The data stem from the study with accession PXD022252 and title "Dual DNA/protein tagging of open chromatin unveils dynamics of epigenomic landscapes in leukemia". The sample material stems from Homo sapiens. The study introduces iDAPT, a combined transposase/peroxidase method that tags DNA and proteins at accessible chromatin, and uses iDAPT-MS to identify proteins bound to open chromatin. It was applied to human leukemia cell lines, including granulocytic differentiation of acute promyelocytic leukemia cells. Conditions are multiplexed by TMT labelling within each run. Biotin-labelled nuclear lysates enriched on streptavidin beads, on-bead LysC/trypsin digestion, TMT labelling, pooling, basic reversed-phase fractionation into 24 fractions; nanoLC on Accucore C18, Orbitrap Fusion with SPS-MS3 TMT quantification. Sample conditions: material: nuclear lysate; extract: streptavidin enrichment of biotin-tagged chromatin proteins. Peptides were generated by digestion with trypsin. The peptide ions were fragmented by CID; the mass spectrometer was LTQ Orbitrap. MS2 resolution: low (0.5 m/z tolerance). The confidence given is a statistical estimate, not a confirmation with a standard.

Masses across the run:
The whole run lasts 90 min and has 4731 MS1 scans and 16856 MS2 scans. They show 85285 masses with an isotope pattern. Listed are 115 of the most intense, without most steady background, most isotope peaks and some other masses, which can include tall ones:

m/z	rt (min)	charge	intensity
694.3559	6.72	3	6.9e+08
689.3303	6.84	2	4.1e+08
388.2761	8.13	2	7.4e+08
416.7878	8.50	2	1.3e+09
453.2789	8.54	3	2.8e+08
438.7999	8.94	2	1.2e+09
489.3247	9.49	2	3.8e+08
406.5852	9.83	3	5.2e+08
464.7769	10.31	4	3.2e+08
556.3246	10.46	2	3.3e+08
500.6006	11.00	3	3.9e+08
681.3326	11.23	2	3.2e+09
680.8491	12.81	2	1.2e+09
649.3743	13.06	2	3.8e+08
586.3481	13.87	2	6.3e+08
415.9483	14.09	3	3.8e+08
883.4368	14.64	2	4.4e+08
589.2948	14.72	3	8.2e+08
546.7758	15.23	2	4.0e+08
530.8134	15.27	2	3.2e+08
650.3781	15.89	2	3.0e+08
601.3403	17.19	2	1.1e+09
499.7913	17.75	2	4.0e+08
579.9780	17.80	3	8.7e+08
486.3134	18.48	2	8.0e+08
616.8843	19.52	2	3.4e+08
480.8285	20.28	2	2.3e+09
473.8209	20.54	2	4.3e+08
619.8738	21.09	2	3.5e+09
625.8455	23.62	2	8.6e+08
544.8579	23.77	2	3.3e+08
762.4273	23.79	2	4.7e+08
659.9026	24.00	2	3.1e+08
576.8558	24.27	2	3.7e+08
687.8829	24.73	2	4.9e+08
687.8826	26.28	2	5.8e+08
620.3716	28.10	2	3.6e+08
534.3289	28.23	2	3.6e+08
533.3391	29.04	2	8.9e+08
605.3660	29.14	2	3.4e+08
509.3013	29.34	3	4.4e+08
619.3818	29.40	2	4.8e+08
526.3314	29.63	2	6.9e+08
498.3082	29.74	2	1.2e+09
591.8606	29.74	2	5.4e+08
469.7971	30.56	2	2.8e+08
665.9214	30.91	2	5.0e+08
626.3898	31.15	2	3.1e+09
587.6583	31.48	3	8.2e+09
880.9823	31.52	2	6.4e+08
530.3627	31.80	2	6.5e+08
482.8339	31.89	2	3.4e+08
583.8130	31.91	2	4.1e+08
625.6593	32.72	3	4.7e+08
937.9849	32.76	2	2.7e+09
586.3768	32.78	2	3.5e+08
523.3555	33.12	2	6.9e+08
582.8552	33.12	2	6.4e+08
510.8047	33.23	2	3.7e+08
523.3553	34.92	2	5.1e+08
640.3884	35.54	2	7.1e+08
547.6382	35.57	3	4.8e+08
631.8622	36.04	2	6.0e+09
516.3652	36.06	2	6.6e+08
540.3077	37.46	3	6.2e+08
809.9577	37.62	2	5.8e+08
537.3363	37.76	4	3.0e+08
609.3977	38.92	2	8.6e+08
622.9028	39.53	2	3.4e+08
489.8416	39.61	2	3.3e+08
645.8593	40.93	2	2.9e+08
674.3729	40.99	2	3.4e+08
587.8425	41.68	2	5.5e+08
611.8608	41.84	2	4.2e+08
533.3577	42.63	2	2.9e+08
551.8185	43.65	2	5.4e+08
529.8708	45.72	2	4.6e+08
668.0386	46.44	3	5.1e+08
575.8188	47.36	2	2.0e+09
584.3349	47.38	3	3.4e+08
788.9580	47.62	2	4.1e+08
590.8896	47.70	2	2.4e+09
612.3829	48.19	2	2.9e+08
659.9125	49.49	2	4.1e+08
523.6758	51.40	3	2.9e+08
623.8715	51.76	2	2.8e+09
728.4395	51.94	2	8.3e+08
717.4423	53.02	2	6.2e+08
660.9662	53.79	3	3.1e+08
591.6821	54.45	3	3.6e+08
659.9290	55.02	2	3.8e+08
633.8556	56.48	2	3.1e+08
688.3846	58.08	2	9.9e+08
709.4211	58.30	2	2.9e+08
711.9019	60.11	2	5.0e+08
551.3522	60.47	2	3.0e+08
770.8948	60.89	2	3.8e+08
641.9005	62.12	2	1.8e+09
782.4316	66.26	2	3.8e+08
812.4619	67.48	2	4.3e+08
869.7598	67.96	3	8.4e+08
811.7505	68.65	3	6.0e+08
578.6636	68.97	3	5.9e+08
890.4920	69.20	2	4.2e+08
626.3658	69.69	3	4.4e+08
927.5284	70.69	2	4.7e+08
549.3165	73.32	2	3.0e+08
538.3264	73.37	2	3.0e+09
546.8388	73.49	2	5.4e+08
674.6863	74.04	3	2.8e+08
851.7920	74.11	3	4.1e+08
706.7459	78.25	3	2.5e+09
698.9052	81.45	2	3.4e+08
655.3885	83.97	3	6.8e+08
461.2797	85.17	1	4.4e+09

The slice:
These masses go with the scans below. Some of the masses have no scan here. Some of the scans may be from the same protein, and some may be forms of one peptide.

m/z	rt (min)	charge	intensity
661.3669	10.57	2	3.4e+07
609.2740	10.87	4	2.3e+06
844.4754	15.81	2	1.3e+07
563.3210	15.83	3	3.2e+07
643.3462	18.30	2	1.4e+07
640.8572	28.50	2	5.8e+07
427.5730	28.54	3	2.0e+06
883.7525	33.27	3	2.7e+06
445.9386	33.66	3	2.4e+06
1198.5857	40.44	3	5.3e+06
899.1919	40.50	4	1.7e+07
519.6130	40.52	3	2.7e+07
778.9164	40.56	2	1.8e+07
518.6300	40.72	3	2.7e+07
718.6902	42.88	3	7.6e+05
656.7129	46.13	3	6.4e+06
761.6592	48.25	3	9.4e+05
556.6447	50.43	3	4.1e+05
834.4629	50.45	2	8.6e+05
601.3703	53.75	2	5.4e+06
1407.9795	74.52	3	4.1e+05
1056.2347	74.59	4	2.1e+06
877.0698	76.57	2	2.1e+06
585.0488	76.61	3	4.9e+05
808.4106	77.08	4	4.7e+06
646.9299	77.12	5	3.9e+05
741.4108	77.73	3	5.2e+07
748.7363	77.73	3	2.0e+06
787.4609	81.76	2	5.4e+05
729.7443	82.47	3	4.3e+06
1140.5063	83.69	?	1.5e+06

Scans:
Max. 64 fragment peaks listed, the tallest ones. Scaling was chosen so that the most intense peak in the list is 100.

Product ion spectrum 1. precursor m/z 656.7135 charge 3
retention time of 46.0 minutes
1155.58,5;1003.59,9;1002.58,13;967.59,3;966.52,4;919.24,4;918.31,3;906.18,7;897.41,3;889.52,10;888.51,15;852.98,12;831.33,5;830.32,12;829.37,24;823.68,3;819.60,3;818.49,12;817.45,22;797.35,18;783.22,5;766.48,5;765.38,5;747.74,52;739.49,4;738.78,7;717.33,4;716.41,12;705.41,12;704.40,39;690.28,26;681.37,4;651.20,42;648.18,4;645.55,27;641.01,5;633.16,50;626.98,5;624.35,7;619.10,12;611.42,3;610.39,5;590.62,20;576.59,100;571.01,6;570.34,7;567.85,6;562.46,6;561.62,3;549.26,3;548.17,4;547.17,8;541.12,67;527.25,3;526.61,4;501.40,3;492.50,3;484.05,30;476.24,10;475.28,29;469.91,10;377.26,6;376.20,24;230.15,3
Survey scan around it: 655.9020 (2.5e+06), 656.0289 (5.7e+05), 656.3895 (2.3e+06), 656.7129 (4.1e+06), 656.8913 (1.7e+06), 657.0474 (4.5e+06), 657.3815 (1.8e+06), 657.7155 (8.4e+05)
Peak annotations: 376.20 = y1, 377.26 = y1 13C, 475.28 = y2, 476.24 = y2 13C, 484.05 = b7^2+, 501.40 = b3, 541.12 = b8^2+, 576.59 = b9^2+, 626.98 = y9^2+, 633.16 = b10^2+, 704.40 = y4, 705.41 = y4 13C, 716.41 = b5, 717.33 = b5 13C, 747.74 = b12^2+, 797.35 = b13^2+, 817.45 = y5, 818.49 = y5 13C, 829.37 = b6, 830.32 = b6 13C, 888.51 = y6, 889.52 = y6 13C, 966.52 = b7, 967.59 = b7 13C, 1002.58 = y7, 1003.59 = y7 13C
Peptide call: [TMT6plex]-TGLSQLHNALNDVK[TMT6plex] (99%)
From: Exocyst complex component 3 (EXOC3, O60645)

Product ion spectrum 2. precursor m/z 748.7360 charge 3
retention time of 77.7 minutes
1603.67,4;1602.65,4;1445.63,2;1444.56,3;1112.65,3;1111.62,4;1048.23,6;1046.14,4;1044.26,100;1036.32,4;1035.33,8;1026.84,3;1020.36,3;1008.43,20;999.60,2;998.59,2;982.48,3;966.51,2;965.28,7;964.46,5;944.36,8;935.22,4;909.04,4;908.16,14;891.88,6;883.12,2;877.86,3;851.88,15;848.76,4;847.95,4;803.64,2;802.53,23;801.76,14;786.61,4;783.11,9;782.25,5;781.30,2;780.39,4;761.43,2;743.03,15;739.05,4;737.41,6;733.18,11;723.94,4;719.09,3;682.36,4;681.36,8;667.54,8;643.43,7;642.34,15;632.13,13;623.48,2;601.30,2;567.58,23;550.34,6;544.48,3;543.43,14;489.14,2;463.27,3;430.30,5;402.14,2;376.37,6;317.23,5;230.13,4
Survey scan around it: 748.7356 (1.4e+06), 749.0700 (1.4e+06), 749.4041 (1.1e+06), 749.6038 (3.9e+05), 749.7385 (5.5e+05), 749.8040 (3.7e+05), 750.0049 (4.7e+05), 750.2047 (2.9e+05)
Peak annotations: 317.23 = b1, 376.37 = y1, 430.30 = b2, 463.27 = y2, 543.43 = b3, 544.48 = b3 13C, 550.34 = y3, 567.58 = b8^2+, 632.13 = y9^2+, 642.34 = b4, 643.43 = b4 13C, 667.54 = b10^2+, 681.36 = y4, 682.36 = y4 13C, 723.94 = b11-H2O^2+, 733.18 = b11^2+, 743.03 = prec-H2O^3+, 780.39 = y5, 781.30 = y5 13C, 801.76 = y12^2+, 847.95 = b13^2+, 851.88 = y13^2+, 908.16 = y14^2+, 935.22 = b15^2+, 982.48 = b7, 998.59 = y7, 1111.62 = y8, 1112.65 = y8 13C, 1602.65 = y12, 1603.67 = y12 13C
Peptide call: [TMT6plex]-SILVPNEELSMVMSSK[TMT6plex] and a sodium ion in place of a proton (+21.982 Da), position not fixed by the fragments (90%)
From: Protein ELYS (AHCTF1, Q8WYP5)

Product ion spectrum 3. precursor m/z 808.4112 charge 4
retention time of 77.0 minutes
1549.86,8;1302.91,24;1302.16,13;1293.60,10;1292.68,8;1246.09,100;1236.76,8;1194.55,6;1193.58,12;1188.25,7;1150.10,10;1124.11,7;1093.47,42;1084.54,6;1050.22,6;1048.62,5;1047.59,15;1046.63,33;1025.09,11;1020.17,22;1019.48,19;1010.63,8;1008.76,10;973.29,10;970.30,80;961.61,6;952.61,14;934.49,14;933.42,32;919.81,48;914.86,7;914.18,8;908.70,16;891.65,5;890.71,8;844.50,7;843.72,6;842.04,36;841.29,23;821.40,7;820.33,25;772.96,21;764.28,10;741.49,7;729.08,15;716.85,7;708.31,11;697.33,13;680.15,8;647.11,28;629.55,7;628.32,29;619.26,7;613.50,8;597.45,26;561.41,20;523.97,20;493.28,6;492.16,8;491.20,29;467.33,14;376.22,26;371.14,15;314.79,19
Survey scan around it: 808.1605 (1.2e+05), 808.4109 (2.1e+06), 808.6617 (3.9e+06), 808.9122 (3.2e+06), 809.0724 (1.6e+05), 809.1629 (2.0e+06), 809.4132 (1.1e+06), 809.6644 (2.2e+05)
Peak annotations: 314.79 = y3^2+, 371.14 = y4^2+, 376.22 = y1, 467.33 = b6^2+, 491.20 = y2, 492.16 = y2 13C, 523.97 = b7^2+, 561.41 = y12^3+, 597.45 = b8^2+, 613.50 = y14^3+, 628.32 = y3, 647.11 = y15^3+ or b9^2+, 680.15 = y16^3+, 697.33 = b10^2+, 708.31 = y10^2+, 729.08 = y17^3+, 741.49 = y4, 772.96 = y11^2+, 820.33 = b5, 821.40 = b5 13C, 841.29 = y12^2+, 908.70 = b14^2+, 914.18 = b22^3+, 919.81 = y14^2+, 933.42 = b6, 934.49 = b6 13C, 952.61 = b23^3+, 970.30 = y15^2+, 973.29 = b15^2+, 1008.76 = b16^2+, 1010.63 = y16-H2O^2+, 1019.48 = y16^2+, 1046.63 = b7, 1047.59 = b7 13C, 1050.22 = b17-H2O^2+, 1093.47 = y17^2+, 1188.25 = b19^2+, 1193.58 = b8, 1194.55 = b8 13C, 1236.76 = b20-H2O^2+, 1246.09 = b20^2+, 1292.68 = b9, 1293.60 = b21-H2O^2+ or b21-NH3^2+, 1302.16 = b21^2+, 1549.86 = b12
Peptide call: [TMT6plex]-SVEGW[Dioxidation]ILFVTGVHEEATEEDIHDK[TMT6plex] (85%)
From: RNA-binding protein 8A (RBM8A, Q9Y5S9)

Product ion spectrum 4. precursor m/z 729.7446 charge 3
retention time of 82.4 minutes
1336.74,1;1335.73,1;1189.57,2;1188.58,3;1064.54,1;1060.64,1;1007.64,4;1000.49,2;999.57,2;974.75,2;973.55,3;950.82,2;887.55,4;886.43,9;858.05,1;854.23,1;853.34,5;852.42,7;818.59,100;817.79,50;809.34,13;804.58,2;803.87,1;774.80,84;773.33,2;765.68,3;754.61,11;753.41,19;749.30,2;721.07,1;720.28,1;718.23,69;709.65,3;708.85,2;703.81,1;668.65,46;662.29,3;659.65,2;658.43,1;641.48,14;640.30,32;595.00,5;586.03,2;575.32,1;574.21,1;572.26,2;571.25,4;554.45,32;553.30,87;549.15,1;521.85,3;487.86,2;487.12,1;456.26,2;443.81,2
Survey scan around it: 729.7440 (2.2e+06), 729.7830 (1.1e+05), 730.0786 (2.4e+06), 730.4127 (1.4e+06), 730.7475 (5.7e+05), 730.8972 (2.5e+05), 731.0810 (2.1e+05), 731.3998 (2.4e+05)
Peak annotations: 553.30 = y5, 554.45 = y5 13C, 571.25 = b3, 572.26 = b3 13C, 595.00 = b9^2+, 640.30 = y6, 641.48 = y6 13C, 668.65 = b10^2+, 718.23 = b11^2+, 753.41 = y7, 774.80 = b12^2+, 809.34 = y15^2+ or b13-H2O^2+, 817.79 = b13^2+, 852.42 = y8, 853.34 = y8 13C, 886.43 = b6, 887.55 = b6 13C, 973.55 = b7, 999.57 = y9, 1000.49 = y9 13C, 1188.58 = b9, 1189.57 = b9 13C
Peptide call: [TMT6plex]-ELVSDLSSQFVISPPALR (99%)
From: Protein ELYS (AHCTF1, Q8WYP5)

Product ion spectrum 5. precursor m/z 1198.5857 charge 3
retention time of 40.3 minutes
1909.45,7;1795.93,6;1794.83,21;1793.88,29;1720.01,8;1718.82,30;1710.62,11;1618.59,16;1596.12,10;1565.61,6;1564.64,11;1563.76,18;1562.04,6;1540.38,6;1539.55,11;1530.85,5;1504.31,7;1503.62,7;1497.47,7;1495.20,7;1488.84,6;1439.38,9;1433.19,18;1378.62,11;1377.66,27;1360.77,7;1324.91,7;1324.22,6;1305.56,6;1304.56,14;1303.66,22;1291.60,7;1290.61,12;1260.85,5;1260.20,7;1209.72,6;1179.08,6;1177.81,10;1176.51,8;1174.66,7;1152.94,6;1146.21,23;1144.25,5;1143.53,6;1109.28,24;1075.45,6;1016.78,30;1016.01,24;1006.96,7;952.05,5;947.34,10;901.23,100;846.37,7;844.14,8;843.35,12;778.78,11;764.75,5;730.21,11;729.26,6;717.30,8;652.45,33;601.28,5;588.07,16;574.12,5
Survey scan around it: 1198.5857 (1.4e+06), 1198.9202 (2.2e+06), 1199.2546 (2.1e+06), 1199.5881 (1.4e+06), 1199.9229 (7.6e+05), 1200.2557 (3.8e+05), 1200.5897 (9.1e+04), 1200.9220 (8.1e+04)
Peak annotations: 588.07 = b6^2+ or y5, 601.28 = b3, 652.45 = b7^2+, 717.30 = y6, 730.21 = b4, 778.78 = b10^2+, 843.35 = b11^2+, 846.37 = y7, 901.23 = b12^2+, 947.34 = y8, 1006.96 = b14-H2O^2+, 1016.01 = b14^2+, 1075.45 = y9, 1109.28 = b15^2+, 1143.53 = b16-H2O^2+, 1146.21 = y20^2+, 1174.66 = b6, 1176.51 = y10, 1209.72 = b17^2+, 1260.20 = b18^2+, 1290.61 = y11, 1291.60 = y11 13C, 1303.66 = b7, 1304.56 = b7 13C, 1324.22 = b19^2+, 1377.66 = y12, 1378.62 = y12 13C, 1439.38 = b21^2+, 1497.47 = y24^2+, 1503.62 = b22^2+, 1539.55 = b23^2+, 1562.04 = y25^2+, 1563.76 = y13, 1564.64 = y13 13C, 1596.12 = b24^2+, 1618.59 = y26^2+, 1710.62 = b26^2+, 1793.88 = y15, 1794.83 = y15 13C
Peptide call: [TMT6plex]-EIEESK[TMT6plex]EPGVEDTEWSNTQTEEAIQTR (99%)
From: Serine/threonine-protein kinase VRK1 (VRK1, Q99986)

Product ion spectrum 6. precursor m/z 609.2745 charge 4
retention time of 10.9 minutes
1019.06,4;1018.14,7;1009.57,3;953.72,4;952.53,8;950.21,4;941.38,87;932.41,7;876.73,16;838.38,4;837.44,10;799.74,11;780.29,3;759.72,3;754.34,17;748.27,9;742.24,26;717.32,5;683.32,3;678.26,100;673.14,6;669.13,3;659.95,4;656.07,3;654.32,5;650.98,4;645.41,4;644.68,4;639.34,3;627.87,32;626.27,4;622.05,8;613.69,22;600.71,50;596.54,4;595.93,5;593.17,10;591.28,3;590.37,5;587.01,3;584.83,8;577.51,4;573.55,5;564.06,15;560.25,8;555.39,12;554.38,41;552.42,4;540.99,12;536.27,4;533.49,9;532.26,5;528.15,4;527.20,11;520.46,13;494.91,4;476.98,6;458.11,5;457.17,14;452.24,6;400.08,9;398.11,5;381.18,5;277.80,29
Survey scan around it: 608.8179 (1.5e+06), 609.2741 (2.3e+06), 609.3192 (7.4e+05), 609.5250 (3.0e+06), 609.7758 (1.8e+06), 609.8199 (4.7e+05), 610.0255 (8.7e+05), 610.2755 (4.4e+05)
Peak annotations: 277.80 = y5^2+, 400.08 = y3, 457.17 = y4, 458.11 = y4 13C, 520.46 = b6^2+, 536.27 = y5-H2O, 540.99 = y10^2+, 554.38 = y5, 555.39 = y5 13C, 564.06 = b7^2+, 613.69 = b8^2+, 678.26 = b9^2+, 683.32 = y6, 742.24 = b10^2+, 780.29 = y7, 799.74 = b11^2+, 837.44 = y8 or y15^2+, 876.73 = b13^2+, 941.38 = b14^2+, 952.53 = y9, 953.72 = y9 13C, 1018.14 = b16^2+
Peptide call: [TMT6plex]-MREDYDSVEQDGD[Dehydrated]EPGPQR (70%); or [TMT6plex]-MREDYDSVEQD[Dehydrated]GDEPGPQR (15%)
The doubt is over which residue is modified.
From: RNA-binding protein 8A (RBM8A, Q9Y5S9)

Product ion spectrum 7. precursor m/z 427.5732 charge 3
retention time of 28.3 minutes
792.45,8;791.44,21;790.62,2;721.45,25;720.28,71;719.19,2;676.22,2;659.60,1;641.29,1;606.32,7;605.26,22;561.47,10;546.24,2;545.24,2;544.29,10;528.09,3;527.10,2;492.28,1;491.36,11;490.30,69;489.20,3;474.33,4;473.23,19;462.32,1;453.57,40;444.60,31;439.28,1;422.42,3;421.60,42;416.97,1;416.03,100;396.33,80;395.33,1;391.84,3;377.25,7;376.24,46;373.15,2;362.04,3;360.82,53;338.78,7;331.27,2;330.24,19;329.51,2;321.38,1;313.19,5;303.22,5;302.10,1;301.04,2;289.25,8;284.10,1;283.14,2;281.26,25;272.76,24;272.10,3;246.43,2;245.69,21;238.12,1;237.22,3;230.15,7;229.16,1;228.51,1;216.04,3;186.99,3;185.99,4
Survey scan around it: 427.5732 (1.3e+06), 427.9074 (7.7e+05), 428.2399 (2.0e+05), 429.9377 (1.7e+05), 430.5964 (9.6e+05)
Peak annotations: 245.69 = y2^2+, 281.26 = y3^2+, 338.78 = y4^2+, 360.82 = b4^2+, 376.24 = y1, 377.25 = y1 13C, 396.33 = b5^2+, 421.60 = prec-H2O^3+, 453.57 = b6^2+, 473.23 = y2-NH3, 474.33 = y2-NH3 13C, 490.30 = y2, 491.36 = y2 13C, 544.29 = y3-NH3, 545.24 = y3-NH3 13C, 561.47 = y3, 605.26 = b3, 606.32 = b3 13C, 676.22 = y4, 720.28 = b4, 721.45 = b4 13C, 791.44 = b5, 792.45 = b5 13C
Peptide call: [TMT6plex]-MPFDANK[TMT6plex] (95%)
From: Beta-catenin-like protein 1 (CTNNBL1, Q8WYA6)

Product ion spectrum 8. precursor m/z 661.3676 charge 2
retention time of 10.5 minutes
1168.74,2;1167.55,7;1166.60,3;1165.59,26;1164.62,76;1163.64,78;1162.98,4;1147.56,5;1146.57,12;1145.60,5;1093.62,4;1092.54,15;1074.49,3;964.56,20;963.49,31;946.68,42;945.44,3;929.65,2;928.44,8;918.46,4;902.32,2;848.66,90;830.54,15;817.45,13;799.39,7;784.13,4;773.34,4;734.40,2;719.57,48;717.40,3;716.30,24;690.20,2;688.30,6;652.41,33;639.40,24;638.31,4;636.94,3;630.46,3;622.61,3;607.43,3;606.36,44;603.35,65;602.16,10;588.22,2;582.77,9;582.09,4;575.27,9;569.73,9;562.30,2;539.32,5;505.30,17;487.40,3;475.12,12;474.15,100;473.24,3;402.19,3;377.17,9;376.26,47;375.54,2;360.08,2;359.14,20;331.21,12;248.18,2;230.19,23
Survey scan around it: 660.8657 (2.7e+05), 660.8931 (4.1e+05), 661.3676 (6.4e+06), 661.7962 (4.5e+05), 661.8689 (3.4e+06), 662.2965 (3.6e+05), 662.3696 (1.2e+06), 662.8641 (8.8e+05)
Peak annotations: 331.21 = a1, 359.14 = b1, 360.08 = b1 13C, 376.26 = y1, 377.17 = y1 13C, 474.15 = b2, 475.12 = b2 13C, 487.40 = y2-H2O, 505.30 = y2, 575.27 = a3, 603.35 = b3, 606.36 = y3, 607.43 = y3 13C, 652.41 = prec-H2O^2+, 688.30 = a4, 716.30 = b4, 717.40 = b4 13C, 719.57 = y4, 799.39 = b5-H2O, 817.45 = b5, 830.54 = y5-H2O, 848.66 = y5, 918.46 = a6, 928.44 = b6-H2O, 945.44 = y6-H2O, 946.68 = b6, 963.49 = y6, 964.56 = y6 13C
Peptide call: [TMT6plex]-EDEITEK[TMT6plex] (99%)
From: Nucleolar protein 58 (NOP58, Q9Y2X3)

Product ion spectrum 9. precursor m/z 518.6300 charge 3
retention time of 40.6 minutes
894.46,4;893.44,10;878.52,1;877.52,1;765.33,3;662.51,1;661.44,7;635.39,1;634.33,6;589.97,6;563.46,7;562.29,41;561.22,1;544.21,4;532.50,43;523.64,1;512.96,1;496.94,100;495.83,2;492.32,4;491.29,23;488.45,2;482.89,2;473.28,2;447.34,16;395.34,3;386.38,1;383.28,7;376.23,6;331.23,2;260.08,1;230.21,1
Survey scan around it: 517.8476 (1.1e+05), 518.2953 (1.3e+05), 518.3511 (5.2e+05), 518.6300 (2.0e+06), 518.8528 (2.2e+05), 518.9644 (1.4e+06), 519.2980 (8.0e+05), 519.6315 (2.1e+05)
Peak annotations: 331.23 = y4^2+, 376.23 = y1, 383.28 = b5^2+, 395.34 = y5^2+, 447.34 = b6^2+, 491.29 = y2, 492.32 = y2 13C, 496.94 = b7^2+, 532.50 = b8^2+, 544.21 = y3-H2O, 562.29 = y3, 563.46 = y3 13C, 589.97 = b9^2+, 634.33 = b4, 635.39 = b4 13C, 661.44 = y4, 662.51 = y4 13C, 765.33 = b5, 893.44 = b6, 894.46 = b6 13C
Peptide call: [TMT6plex]-YLGAMQVADK[TMT6plex] (99%)
From: Beta-catenin-like protein 1 (CTNNBL1, Q8WYA6)

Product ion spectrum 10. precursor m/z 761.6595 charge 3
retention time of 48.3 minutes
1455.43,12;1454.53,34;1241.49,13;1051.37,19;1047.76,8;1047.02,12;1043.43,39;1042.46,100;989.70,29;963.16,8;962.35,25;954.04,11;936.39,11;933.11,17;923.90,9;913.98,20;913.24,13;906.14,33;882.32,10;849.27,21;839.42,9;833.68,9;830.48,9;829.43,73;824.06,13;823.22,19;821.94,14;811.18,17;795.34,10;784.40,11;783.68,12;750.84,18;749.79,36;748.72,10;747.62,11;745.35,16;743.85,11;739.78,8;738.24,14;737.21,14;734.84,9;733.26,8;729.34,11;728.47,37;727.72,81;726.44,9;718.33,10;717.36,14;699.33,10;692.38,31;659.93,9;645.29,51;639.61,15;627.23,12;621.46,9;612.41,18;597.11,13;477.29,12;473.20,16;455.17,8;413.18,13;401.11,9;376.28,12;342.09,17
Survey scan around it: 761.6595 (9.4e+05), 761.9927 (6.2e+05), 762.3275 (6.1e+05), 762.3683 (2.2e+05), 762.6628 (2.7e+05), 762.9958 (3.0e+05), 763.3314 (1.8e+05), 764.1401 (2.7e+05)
Peak annotations: 401.11 = y4-H2O, 627.23 = y6-H2O or a3, 645.29 = y6, 692.38 = b9^2+, 727.72 = b10^2+, 784.40 = b4, 829.43 = y8, 830.48 = y8 13C, 913.24 = b5, 923.90 = b14-H2O^2+, 933.11 = b14^2+, 989.70 = b15^2+, 1042.46 = b6, 1043.43 = b6 13C, 1047.02 = b16^2+, 1241.49 = y12, 1454.53 = b10, 1455.43 = b10 13C
Peptide call: [TMT6plex]-YFDEEEPEDAPSPELDGD (90%)
From: Coiled-coil domain-containing protein 97 (CCDC97, Q96F63)

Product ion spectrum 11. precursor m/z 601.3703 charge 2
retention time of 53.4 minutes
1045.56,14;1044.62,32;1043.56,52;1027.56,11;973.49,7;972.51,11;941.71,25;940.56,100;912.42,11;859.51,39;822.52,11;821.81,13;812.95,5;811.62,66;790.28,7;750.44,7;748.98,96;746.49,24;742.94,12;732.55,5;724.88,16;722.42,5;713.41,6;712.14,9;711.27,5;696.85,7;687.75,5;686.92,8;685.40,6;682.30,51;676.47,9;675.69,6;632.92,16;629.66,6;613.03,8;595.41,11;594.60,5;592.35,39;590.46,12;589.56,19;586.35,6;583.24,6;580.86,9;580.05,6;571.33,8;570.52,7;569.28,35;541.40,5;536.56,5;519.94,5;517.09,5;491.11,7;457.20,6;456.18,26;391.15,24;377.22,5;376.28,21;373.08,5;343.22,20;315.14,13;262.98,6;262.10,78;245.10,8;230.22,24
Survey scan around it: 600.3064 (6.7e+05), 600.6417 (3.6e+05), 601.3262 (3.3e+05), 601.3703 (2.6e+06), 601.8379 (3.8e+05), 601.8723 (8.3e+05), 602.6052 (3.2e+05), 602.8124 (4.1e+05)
Peak annotations: 245.10 = y2-NH3, 262.10 = y2, 315.14 = a1, 343.22 = b1, 373.08 = y3-H2O, 391.15 = y3, 456.18 = b2, 457.20 = b2 13C, 541.40 = a3, 569.28 = b3, 592.35 = prec-H2O^2+, 682.30 = b4, 746.49 = y6, 811.62 = b5, 859.51 = y7, 940.56 = b6, 941.71 = b6 13C, 1027.56 = b7
Peptide call: [TMT6plex]-LLLLEESR (99%)
From: BRD4-interacting chromatin-remodeling complex-associated protein (BICRA, Q9NZM4)

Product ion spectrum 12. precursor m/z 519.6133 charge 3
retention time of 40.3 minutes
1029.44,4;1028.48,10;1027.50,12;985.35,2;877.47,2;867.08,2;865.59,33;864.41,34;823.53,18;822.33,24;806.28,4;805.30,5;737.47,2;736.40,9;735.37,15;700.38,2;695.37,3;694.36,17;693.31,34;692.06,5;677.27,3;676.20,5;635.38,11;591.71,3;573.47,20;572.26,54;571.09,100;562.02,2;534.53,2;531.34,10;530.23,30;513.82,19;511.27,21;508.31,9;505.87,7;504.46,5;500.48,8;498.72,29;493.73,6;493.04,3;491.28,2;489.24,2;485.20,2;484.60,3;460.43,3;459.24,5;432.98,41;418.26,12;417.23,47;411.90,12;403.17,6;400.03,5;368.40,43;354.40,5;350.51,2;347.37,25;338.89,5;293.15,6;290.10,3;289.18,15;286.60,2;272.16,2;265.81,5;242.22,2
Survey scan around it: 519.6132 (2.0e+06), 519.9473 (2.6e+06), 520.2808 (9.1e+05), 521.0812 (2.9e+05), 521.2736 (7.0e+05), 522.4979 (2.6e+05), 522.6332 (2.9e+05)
Peak annotations: 272.16 = y2-NH3, 289.18 = y2, 347.37 = y5^2+, 368.40 = b4^2+, 411.90 = y6^2+, 417.23 = y3, 418.26 = y3 13C, 432.98 = b5^2+, 459.24 = b2, 513.82 = prec-H2O^3+, 530.23 = y4, 531.34 = y4 13C, 571.09 = b7^2+, 693.31 = y5, 694.36 = y5 13C, 735.37 = b4, 805.30 = y6-NH3, 822.33 = y6, 864.41 = b5, 985.35 = y7, 1027.50 = b6
Peptide call: [TMT6plex]-TQLYEYLQNR (99%)
From: Nucleolar protein 58 (NOP58, Q9Y2X3)

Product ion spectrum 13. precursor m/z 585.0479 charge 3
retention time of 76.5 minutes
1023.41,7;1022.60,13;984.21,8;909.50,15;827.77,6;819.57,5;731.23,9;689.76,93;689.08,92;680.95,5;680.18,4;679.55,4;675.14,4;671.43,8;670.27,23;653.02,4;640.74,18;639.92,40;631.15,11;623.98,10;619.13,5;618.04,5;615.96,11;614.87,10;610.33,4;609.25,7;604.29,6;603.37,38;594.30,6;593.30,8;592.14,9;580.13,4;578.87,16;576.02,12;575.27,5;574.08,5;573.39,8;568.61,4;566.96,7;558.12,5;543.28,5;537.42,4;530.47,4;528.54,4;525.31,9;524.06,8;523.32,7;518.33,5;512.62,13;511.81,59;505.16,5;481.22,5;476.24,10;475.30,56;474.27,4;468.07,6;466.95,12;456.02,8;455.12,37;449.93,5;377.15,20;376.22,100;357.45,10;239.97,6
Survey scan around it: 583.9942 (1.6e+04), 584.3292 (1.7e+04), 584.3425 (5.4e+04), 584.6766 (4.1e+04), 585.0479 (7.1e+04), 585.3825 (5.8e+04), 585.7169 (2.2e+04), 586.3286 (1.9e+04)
Peak annotations: 376.22 = y1, 377.15 = y1 13C, 455.12 = b7^2+, 475.30 = y2, 476.24 = y2 13C, 511.81 = b8^2+, 576.02 = b9^2+, 603.37 = y3, 604.29 = y3 13C, 639.92 = b10^2+, 670.27 = b4, 671.43 = b4 13C, 689.76 = b11^2+, 909.50 = b7, 1022.60 = b8, 1023.41 = b8 13C
Peptide call: [TMT6plex]-IITIPAALQQVK[TMT6plex] (99%)
From: DNA polymerase epsilon catalytic subunit A (POLE, Q07864)

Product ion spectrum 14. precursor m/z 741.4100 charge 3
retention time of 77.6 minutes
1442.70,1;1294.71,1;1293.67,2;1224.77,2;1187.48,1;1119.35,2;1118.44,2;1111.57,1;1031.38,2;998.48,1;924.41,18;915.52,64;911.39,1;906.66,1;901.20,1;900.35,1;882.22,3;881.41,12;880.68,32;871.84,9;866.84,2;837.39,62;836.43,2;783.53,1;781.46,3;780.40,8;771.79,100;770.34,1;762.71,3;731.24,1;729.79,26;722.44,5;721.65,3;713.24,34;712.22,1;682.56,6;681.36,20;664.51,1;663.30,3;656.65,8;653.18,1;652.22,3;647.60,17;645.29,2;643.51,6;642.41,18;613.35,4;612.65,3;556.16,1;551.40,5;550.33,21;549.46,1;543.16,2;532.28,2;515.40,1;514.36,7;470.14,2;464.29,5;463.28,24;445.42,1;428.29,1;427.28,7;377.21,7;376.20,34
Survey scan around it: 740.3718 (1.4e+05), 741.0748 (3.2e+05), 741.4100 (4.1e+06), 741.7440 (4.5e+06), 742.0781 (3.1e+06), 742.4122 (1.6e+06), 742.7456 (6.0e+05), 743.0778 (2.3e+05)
Compared with scan 2, the neutral mass is about 21.98 Da lighter. Recurring here: that scan's b4, y1, y2, y3, y4 and y5. Shifted by that mass, divided by the ion's charge: that scan's b10^2+ to 656.65, b13^2+ to 837.39, b15^2+ to 924.41.
Peak annotations: 376.20 = y1, 377.21 = y1 13C, 427.28 = b6^2+, 463.28 = y2, 464.29 = y2 13C, 532.28 = y3-H2O, 550.33 = y3, 551.40 = y3 13C, 613.35 = b9^2+, 642.41 = b4, 643.51 = b4 13C, 647.60 = b10-H2O^2+, 656.65 = b10^2+, 663.30 = y4-H2O, 681.36 = y4, 682.56 = y4 13C, 713.24 = b11-H2O^2+, 771.79 = b12^2+, 780.40 = y5, 781.46 = y5 13C, 837.39 = b13^2+, 871.84 = b14-H2O^2+ or b14-NH3^2+, 880.68 = b14^2+, 924.41 = b15^2+, 1293.67 = b10-H2O
Peptide call: [TMT6plex]-SILVPNEELSMVMSSK[TMT6plex] (99%)
From: Protein ELYS (AHCTF1, Q8WYP5)

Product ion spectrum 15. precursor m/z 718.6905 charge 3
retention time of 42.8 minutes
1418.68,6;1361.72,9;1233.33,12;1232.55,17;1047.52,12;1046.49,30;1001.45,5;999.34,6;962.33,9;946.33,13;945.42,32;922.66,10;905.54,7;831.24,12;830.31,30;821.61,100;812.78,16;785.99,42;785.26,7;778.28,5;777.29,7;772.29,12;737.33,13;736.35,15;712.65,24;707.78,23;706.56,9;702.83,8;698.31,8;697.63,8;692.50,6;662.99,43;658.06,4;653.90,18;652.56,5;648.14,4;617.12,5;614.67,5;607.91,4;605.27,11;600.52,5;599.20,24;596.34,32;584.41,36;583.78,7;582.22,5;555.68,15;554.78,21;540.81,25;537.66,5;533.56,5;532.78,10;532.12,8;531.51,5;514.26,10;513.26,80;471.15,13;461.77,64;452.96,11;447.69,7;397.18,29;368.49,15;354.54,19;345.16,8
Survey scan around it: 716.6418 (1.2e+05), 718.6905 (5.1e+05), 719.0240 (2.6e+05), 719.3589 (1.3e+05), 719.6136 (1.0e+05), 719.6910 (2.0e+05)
Peak annotations: 345.16 = y3, 397.18 = b6^2+, 461.77 = b7^2+, 471.15 = b2, 513.26 = y5, 554.78 = b8^2+, 582.22 = b4-NH3, 584.41 = y6, 596.34 = b9-H2O^2+, 605.27 = b9^2+, 607.91 = y11-H2O^2+, 653.90 = b10-H2O^2+, 662.99 = b10^2+, 698.31 = y7-NH3, 712.65 = prec-H2O^3+, 736.35 = b5, 785.99 = b12^2+, 812.78 = b13-NH3^2+ or b13-H2O^2+, 821.61 = b13^2+, 830.31 = y8, 831.24 = y8 13C, 945.42 = y9, 946.33 = y9 13C, 962.33 = b16^2+, 1046.49 = y10, 1047.52 = y10 13C, 1232.55 = y11, 1418.68 = y13
Peptide call: [TMT6plex]-LQAGHGEWTDDMAPALGR (99%)
From: E3 ubiquitin-protein ligase MIB2 (MIB2, Q96AX9)

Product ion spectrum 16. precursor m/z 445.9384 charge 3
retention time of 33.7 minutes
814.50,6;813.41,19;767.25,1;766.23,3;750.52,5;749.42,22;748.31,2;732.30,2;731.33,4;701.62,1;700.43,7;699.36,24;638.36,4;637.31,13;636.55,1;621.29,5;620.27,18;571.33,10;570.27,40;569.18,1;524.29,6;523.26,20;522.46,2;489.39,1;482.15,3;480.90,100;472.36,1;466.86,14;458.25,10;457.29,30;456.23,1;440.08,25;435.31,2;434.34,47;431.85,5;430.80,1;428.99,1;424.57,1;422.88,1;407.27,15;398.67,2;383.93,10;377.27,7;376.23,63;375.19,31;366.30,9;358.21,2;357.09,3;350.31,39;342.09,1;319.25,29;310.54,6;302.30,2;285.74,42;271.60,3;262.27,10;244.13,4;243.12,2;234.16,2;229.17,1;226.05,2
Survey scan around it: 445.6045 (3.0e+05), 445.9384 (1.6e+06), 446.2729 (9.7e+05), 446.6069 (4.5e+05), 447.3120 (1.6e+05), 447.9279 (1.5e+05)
Peak annotations: 262.27 = y2^2+, 285.74 = b3^2+, 319.25 = y3^2+, 350.31 = b4^2+, 376.23 = y1, 377.27 = y1 13C, 383.93 = y4^2+, 407.27 = b5^2+, 457.29 = b2, 458.25 = b2 13C, 480.90 = b6^2+, 523.26 = y2, 524.29 = y2 13C, 570.27 = b3, 571.33 = b3 13C, 620.27 = y3-NH3, 621.29 = y3-NH3 13C, 637.31 = y3, 638.36 = y3 13C, 699.36 = b4, 700.43 = b4 13C, 766.23 = y4, 767.25 = y4 13C, 813.41 = b5, 814.50 = b5 13C
Peptide call: [TMT6plex]-QVLENFK[TMT6plex] (99%)
From: Protein Njmu-R1 (C17orf75, Q9HAS0)

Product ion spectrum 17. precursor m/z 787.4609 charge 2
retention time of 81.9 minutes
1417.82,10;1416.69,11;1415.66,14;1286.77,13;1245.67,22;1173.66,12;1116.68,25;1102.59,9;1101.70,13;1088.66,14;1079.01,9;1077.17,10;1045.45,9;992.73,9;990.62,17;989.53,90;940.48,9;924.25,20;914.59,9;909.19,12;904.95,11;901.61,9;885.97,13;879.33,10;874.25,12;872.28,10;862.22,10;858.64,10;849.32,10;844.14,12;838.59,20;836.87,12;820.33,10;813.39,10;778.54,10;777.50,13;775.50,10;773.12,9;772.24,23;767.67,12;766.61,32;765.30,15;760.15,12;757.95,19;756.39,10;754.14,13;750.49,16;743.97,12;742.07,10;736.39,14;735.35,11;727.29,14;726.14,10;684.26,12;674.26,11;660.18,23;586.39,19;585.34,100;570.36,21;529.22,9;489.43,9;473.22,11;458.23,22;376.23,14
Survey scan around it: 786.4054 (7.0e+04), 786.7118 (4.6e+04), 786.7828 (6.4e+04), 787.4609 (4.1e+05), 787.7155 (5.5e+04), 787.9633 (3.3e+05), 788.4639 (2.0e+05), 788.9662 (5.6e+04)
Peak annotations: 458.23 = b2, 529.22 = b3, 585.34 = y5, 586.39 = y5 13C, 813.39 = y7, 914.59 = y8, 989.53 = b7, 990.62 = b7 13C, 1045.45 = y9, 1116.68 = y10, 1173.66 = b9, 1245.67 = y11, 1286.77 = b10
Peptide call: [TMT6plex]-VEAMTLDLALLR (99%)
From: WW domain-containing oxidoreductase (WWOX, Q9NZC7)

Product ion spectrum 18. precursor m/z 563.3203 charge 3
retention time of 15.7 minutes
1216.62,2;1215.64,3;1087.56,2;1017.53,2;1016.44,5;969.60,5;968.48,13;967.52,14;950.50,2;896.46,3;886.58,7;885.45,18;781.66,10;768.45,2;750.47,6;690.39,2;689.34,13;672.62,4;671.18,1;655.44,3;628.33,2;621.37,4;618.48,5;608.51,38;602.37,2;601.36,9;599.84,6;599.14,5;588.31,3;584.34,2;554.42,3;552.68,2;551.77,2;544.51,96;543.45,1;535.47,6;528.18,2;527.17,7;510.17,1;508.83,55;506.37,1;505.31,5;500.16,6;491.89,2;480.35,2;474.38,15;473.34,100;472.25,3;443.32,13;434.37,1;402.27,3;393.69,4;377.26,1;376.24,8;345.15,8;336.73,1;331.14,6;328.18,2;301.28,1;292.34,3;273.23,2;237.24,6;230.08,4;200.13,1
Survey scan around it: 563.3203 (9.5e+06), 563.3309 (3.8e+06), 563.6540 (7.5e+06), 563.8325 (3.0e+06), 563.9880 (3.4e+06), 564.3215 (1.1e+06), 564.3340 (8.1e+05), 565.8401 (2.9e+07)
Peak annotations: 237.24 = y2^2+, 331.14 = a1, 345.15 = b4^2+, 376.24 = y1, 377.26 = y1 13C, 402.27 = y5^2+, 443.32 = b6^2+, 473.34 = y2, 474.38 = y2 13C, 508.83 = b7^2+, 544.51 = b8^2+, 588.31 = b3, 601.36 = y3, 602.37 = y3 13C, 608.51 = b9^2+, 655.44 = y4-NH3, 689.34 = b4, 690.39 = b4 13C, 768.45 = b5-H2O, 885.45 = b6, 886.58 = b6 13C, 1016.44 = b7, 1017.53 = b7 13C, 1087.56 = b8, 1215.64 = b9, 1216.62 = b9 13C
Peptide call: [TMT6plex]-ETQTPVMAQPK[TMT6plex] (99%)
From: Cytoplasmic dynein 1 intermediate chain 2 (DYNC1I2, Q13409)

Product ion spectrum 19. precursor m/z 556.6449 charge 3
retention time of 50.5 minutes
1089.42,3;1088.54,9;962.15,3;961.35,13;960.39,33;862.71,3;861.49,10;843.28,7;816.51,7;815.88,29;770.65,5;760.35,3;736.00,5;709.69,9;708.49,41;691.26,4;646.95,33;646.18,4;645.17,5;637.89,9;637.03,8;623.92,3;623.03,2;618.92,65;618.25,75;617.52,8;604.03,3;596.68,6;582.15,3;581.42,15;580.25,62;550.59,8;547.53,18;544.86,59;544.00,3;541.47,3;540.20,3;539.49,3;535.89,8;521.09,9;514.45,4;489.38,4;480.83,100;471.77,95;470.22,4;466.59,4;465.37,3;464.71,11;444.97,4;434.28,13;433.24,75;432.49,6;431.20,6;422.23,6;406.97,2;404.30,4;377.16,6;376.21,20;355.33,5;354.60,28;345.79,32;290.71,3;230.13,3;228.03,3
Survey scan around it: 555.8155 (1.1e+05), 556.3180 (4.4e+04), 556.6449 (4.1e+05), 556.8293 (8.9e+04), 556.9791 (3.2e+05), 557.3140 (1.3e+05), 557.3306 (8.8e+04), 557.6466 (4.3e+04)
Peak annotations: 290.71 = y3^2+, 354.60 = y4^2+, 376.21 = y1, 377.16 = y1 13C, 404.30 = y5^2+, 431.20 = b6^2+, 433.24 = y2, 434.28 = y2 13C, 471.77 = b7-H2O^2+, 480.83 = b7^2+, 514.45 = b3, 544.86 = b8^2+, 550.59 = prec-H2O^3+, 580.25 = y3, 581.42 = y3 13C, 618.25 = b9^2+, 637.89 = b10-H2O^2+, 645.17 = b4, 646.95 = b10^2+, 708.49 = y4, 709.69 = y4 13C, 760.35 = b5, 861.49 = b6, 960.39 = b7, 961.35 = b7 13C, 1088.54 = b8, 1089.42 = b8 13C
Peptide call: [TMT6plex]-NGIMDTVQFGK[TMT6plex] (99%)
From: MICOS complex subunit MIC27 (APOOL, Q6UXV4)

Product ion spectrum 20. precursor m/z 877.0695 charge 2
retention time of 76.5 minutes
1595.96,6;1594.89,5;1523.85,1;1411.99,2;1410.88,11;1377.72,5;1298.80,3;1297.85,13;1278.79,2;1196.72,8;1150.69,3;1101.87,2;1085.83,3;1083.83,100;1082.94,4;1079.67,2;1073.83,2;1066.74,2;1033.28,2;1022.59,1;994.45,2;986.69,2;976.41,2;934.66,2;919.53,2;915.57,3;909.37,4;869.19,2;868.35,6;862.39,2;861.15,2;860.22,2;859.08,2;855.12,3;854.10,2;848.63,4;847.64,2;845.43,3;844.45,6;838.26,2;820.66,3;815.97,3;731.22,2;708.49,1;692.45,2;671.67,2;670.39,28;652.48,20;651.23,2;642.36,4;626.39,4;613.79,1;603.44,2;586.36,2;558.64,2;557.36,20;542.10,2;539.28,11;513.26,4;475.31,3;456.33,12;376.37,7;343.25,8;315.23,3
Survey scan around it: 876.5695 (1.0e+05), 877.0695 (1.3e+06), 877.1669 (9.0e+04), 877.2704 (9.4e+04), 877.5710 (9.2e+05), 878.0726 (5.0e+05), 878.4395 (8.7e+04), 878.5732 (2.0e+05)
The same neutral mass as scan 13, at another charge and at about the same time. Recurring here: scan 13's b4, y1, y2 and y3.
Peak annotations: 315.23 = a1, 343.25 = b1, 376.37 = y1, 456.33 = b2, 475.31 = y2, 539.28 = b3-H2O, 557.36 = b3, 603.44 = y3, 642.36 = a4, 652.48 = b4-H2O, 670.39 = b4, 820.66 = b6-H2O, 844.45 = y5, 845.43 = y5 13C, 915.57 = y6, 986.69 = y7, 1083.83 = y8, 1150.69 = b9, 1196.72 = y9, 1278.79 = b10, 1297.85 = y10, 1298.80 = y10 13C, 1377.72 = b11, 1410.88 = y11, 1411.99 = y11 13C
Peptide call: [TMT6plex]-IITIPAALQQVK[TMT6plex] (99%)
From: DNA polymerase epsilon catalytic subunit A (POLE, Q07864)

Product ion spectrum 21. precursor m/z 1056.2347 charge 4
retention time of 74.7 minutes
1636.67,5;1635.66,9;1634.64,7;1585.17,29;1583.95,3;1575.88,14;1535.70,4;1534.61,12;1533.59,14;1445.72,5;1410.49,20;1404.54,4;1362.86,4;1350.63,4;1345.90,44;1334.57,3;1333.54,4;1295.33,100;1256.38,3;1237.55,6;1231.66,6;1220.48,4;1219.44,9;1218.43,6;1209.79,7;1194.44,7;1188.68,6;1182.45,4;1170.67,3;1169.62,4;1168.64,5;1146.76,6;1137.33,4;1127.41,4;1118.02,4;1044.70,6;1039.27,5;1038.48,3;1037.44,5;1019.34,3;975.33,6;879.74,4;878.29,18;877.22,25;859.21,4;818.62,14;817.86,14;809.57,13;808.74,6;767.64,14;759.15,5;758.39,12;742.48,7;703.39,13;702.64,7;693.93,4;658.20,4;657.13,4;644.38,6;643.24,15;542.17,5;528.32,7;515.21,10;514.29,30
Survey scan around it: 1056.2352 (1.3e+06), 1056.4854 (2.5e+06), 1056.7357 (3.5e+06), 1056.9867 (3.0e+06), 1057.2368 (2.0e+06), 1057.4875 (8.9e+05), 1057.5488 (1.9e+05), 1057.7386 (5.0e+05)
Peak annotations: 514.29 = y4, 515.21 = y4 13C, 528.32 = y9^2+, 643.24 = y5, 644.38 = y5 13C, 742.48 = y6, 817.86 = b15^2+, 859.21 = b7-H2O, 877.22 = b7, 1037.44 = y9-H2O, 1168.64 = y10, 1169.62 = y10 13C, 1219.44 = b11, 1220.48 = b11 13C, 1333.54 = b12, 1334.57 = b12 13C, 1404.54 = b13, 1533.59 = b14, 1534.61 = b14 13C, 1634.64 = b15
Peptide call: [TMT6plex]-GDSEDGSPSGTNAETPSGDDFSLSLADTNLPSEVEPELR (90%)
From: Protein Njmu-R1 (C17orf75, Q9HAS0)

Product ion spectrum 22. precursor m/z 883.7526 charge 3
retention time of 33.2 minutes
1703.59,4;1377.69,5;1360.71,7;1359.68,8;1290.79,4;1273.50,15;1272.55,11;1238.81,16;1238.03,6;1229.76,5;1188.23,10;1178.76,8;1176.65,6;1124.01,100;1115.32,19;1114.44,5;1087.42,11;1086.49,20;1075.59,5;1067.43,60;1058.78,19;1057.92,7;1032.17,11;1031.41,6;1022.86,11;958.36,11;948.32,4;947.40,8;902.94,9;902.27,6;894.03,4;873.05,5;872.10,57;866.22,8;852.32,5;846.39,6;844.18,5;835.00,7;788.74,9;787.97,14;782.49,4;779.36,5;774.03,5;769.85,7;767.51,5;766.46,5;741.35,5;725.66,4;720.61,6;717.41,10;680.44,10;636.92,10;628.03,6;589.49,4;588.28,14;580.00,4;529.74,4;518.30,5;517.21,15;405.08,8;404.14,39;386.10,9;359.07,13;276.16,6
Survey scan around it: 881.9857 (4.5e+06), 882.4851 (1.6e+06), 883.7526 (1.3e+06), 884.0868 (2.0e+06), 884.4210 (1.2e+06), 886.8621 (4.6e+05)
Relative to scan 5, the neutral mass is about 944.50 Da lighter. The peaks in common include scan 5's y6, y7, y8, y9, y10 and y12. Shifted by that mass, divided by the ion's charge: that scan's b7 to 359.07 (b1 here), b18^2+ to 787.97 (b12^2+ here), b22^2+ to 1031.41 (b16^2+ here), b23^2+ to 1067.43 (b17^2+ here), b24^2+ to 1124.01 (b18^2+ here).
Peak annotations: 276.16 = y2, 359.07 = b1, 386.10 = y3-H2O, 404.14 = y3, 405.08 = y3 13C, 517.21 = y4, 518.30 = y4 13C, 588.28 = y5, 636.92 = y11-H2O^2+ or b9^2+, 680.44 = b10^2+ or y12-H2O^2+, 717.41 = y6, 741.35 = b5, 782.49 = y13^2+, 787.97 = b12^2+, 846.39 = y7, 902.27 = b14^2+, 947.40 = y8, 948.32 = y8 13C, 958.36 = b15-H2O^2+ or b15-NH3^2+, 1022.86 = b16-H2O^2+ or b16-NH3^2+, 1031.41 = b16^2+, 1057.92 = b17-H2O^2+, 1067.43 = b17^2+, 1075.59 = y9, 1086.49 = b8, 1087.42 = b8 13C, 1114.44 = b18-H2O^2+, 1124.01 = b18^2+, 1176.65 = y10, 1238.03 = b20^2+, 1272.55 = b9, 1273.50 = y11-NH3, 1359.68 = b10 or y12-H2O, 1377.69 = y12
Peptide call: [TMT6plex]-EPGVEDTEWSNTQTEEAIQTR (99%)
From: Serine/threonine-protein kinase VRK1 (VRK1, Q99986)

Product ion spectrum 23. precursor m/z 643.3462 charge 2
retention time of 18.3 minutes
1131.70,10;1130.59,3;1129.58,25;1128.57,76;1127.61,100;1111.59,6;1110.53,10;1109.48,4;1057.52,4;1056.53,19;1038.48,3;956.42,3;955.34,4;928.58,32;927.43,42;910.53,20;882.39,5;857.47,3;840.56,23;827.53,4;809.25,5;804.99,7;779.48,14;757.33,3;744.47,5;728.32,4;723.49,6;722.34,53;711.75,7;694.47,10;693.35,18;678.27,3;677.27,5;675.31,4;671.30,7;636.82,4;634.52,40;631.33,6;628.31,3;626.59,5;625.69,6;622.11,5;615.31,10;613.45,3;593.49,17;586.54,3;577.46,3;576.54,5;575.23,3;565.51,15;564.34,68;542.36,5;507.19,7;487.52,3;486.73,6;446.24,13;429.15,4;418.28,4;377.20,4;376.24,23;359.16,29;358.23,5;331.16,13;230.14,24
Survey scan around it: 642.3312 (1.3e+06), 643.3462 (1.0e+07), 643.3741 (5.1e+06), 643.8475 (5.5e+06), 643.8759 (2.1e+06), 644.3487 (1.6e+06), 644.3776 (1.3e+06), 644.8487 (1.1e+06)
Peak annotations: 331.16 = a1, 358.23 = y1-H2O, 359.16 = b1, 376.24 = y1, 377.20 = y1 13C, 418.28 = a2, 446.24 = b2, 507.19 = y2, 564.34 = y3, 565.51 = y3 13C, 575.23 = b3-H2O, 593.49 = b3, 634.52 = prec-H2O^2+, 675.31 = y4-H2O, 693.35 = y4, 694.47 = y4 13C, 722.34 = b4, 723.49 = b4 13C, 779.48 = b5, 840.56 = y5, 882.39 = a6, 910.53 = b6 or y6-NH3, 927.43 = y6
Peptide call: [TMT6plex]-ESFEGMK[TMT6plex] (99%)
From: Transmembrane protein 87A (TMEM87A, Q8NBN3)

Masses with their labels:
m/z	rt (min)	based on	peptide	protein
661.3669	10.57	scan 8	[TMT6plex]-EDEITEK[TMT6plex]	NOP58
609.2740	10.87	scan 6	[TMT6plex]-MREDYDSVEQDGD[Dehydrated]EPGPQR (site uncertain)	RBM8A
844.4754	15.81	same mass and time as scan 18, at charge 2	[TMT6plex]-ETQTPVMAQPK[TMT6plex]	DYNC1I2
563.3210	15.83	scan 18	[TMT6plex]-ETQTPVMAQPK[TMT6plex]	DYNC1I2
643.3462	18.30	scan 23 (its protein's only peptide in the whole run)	[TMT6plex]-ESFEGMK[TMT6plex]	TMEM87A (rests on one peptide)
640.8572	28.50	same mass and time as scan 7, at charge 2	[TMT6plex]-MPFDANK[TMT6plex]	CTNNBL1
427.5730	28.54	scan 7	[TMT6plex]-MPFDANK[TMT6plex]	CTNNBL1
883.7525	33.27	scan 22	[TMT6plex]-EPGVEDTEWSNTQTEEAIQTR	VRK1
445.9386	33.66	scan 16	[TMT6plex]-QVLENFK[TMT6plex]	C17orf75
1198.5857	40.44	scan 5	[TMT6plex]-EIEESK[TMT6plex]EPGVEDTEWSNTQTEEAIQTR	VRK1
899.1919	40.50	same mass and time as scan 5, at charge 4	[TMT6plex]-EIEESK[TMT6plex]EPGVEDTEWSNTQTEEAIQTR	VRK1
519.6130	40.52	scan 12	[TMT6plex]-TQLYEYLQNR	NOP58
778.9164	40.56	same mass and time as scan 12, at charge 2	[TMT6plex]-TQLYEYLQNR	NOP58
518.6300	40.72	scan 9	[TMT6plex]-YLGAMQVADK[TMT6plex]	CTNNBL1
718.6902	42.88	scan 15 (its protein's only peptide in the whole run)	[TMT6plex]-LQAGHGEWTDDMAPALGR	MIB2 (rests on one peptide)
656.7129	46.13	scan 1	[TMT6plex]-TGLSQLHNALNDVK[TMT6plex]	EXOC3
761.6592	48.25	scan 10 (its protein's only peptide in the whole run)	[TMT6plex]-YFDEEEPEDAPSPELDGD	CCDC97 (rests on one peptide)
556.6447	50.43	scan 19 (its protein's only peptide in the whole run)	[TMT6plex]-NGIMDTVQFGK[TMT6plex]	APOOL (rests on one peptide)
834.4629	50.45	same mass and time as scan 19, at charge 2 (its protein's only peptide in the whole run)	[TMT6plex]-NGIMDTVQFGK[TMT6plex]	APOOL (rests on one peptide)
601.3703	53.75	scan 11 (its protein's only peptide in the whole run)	[TMT6plex]-LLLLEESR	BICRA (rests on one peptide)
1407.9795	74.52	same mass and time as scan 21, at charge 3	[TMT6plex]-GDSEDGSPSGTNAETPSGDDFSLSLADTNLPSEVEPELR	C17orf75
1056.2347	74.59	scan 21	[TMT6plex]-GDSEDGSPSGTNAETPSGDDFSLSLADTNLPSEVEPELR	C17orf75
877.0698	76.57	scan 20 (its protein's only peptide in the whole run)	[TMT6plex]-IITIPAALQQVK[TMT6plex]	POLE (rests on one peptide)
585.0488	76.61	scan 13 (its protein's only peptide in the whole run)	[TMT6plex]-IITIPAALQQVK[TMT6plex]	POLE (rests on one peptide)
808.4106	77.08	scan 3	[TMT6plex]-SVEGW[Dioxidation]ILFVTGVHEEATEEDIHDK[TMT6plex]	RBM8A
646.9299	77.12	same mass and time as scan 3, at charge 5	[TMT6plex]-SVEGW[Dioxidation]ILFVTGVHEEATEEDIHDK[TMT6plex]	RBM8A
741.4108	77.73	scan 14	[TMT6plex]-SILVPNEELSMVMSSK[TMT6plex]	AHCTF1
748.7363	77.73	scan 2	[TMT6plex]-SILVPNEELSMVMSSK[TMT6plex], carrying a sodium ion in place of a proton (+21.982 Da) at an undetermined site	AHCTF1
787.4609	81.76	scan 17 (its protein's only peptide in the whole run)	[TMT6plex]-VEAMTLDLALLR	WWOX (rests on one peptide)
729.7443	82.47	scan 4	[TMT6plex]-ELVSDLSSQFVISPPALR	AHCTF1
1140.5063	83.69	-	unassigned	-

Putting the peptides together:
- Scans 2, 4 and 14: 2 peptides of Protein ELYS (AHCTF1, Q8WYP5). These scans cover residues 2030-2045 and 2142-2159 of its 2266 residues.
- Scans 3 and 6: 2 peptides of RNA-binding protein 8A (RBM8A, Q9Y5S9). These scans cover residues 50-92 of its 174 residues.
- Scans 5 and 22: 2 peptides of Serine/threonine-protein kinase VRK1 (VRK1, Q99986). These scans cover residues 361-387 of its 396 residues.
- Scans 7 and 9: 2 peptides of Beta-catenin-like protein 1 (CTNNBL1, Q8WYA6). These scans cover residues 253-259 and 448-457 of its 563 residues.
- Scans 8 and 12: 2 peptides of Nucleolar protein 58 (NOP58, Q9Y2X3). These scans cover residues 269-278 and 451-457 of its 529 residues.
- Scans 16 and 21: 2 peptides of Protein Njmu-R1 (C17orf75, Q9HAS0). These scans cover residues 53-91 and 317-323 of its 396 residues.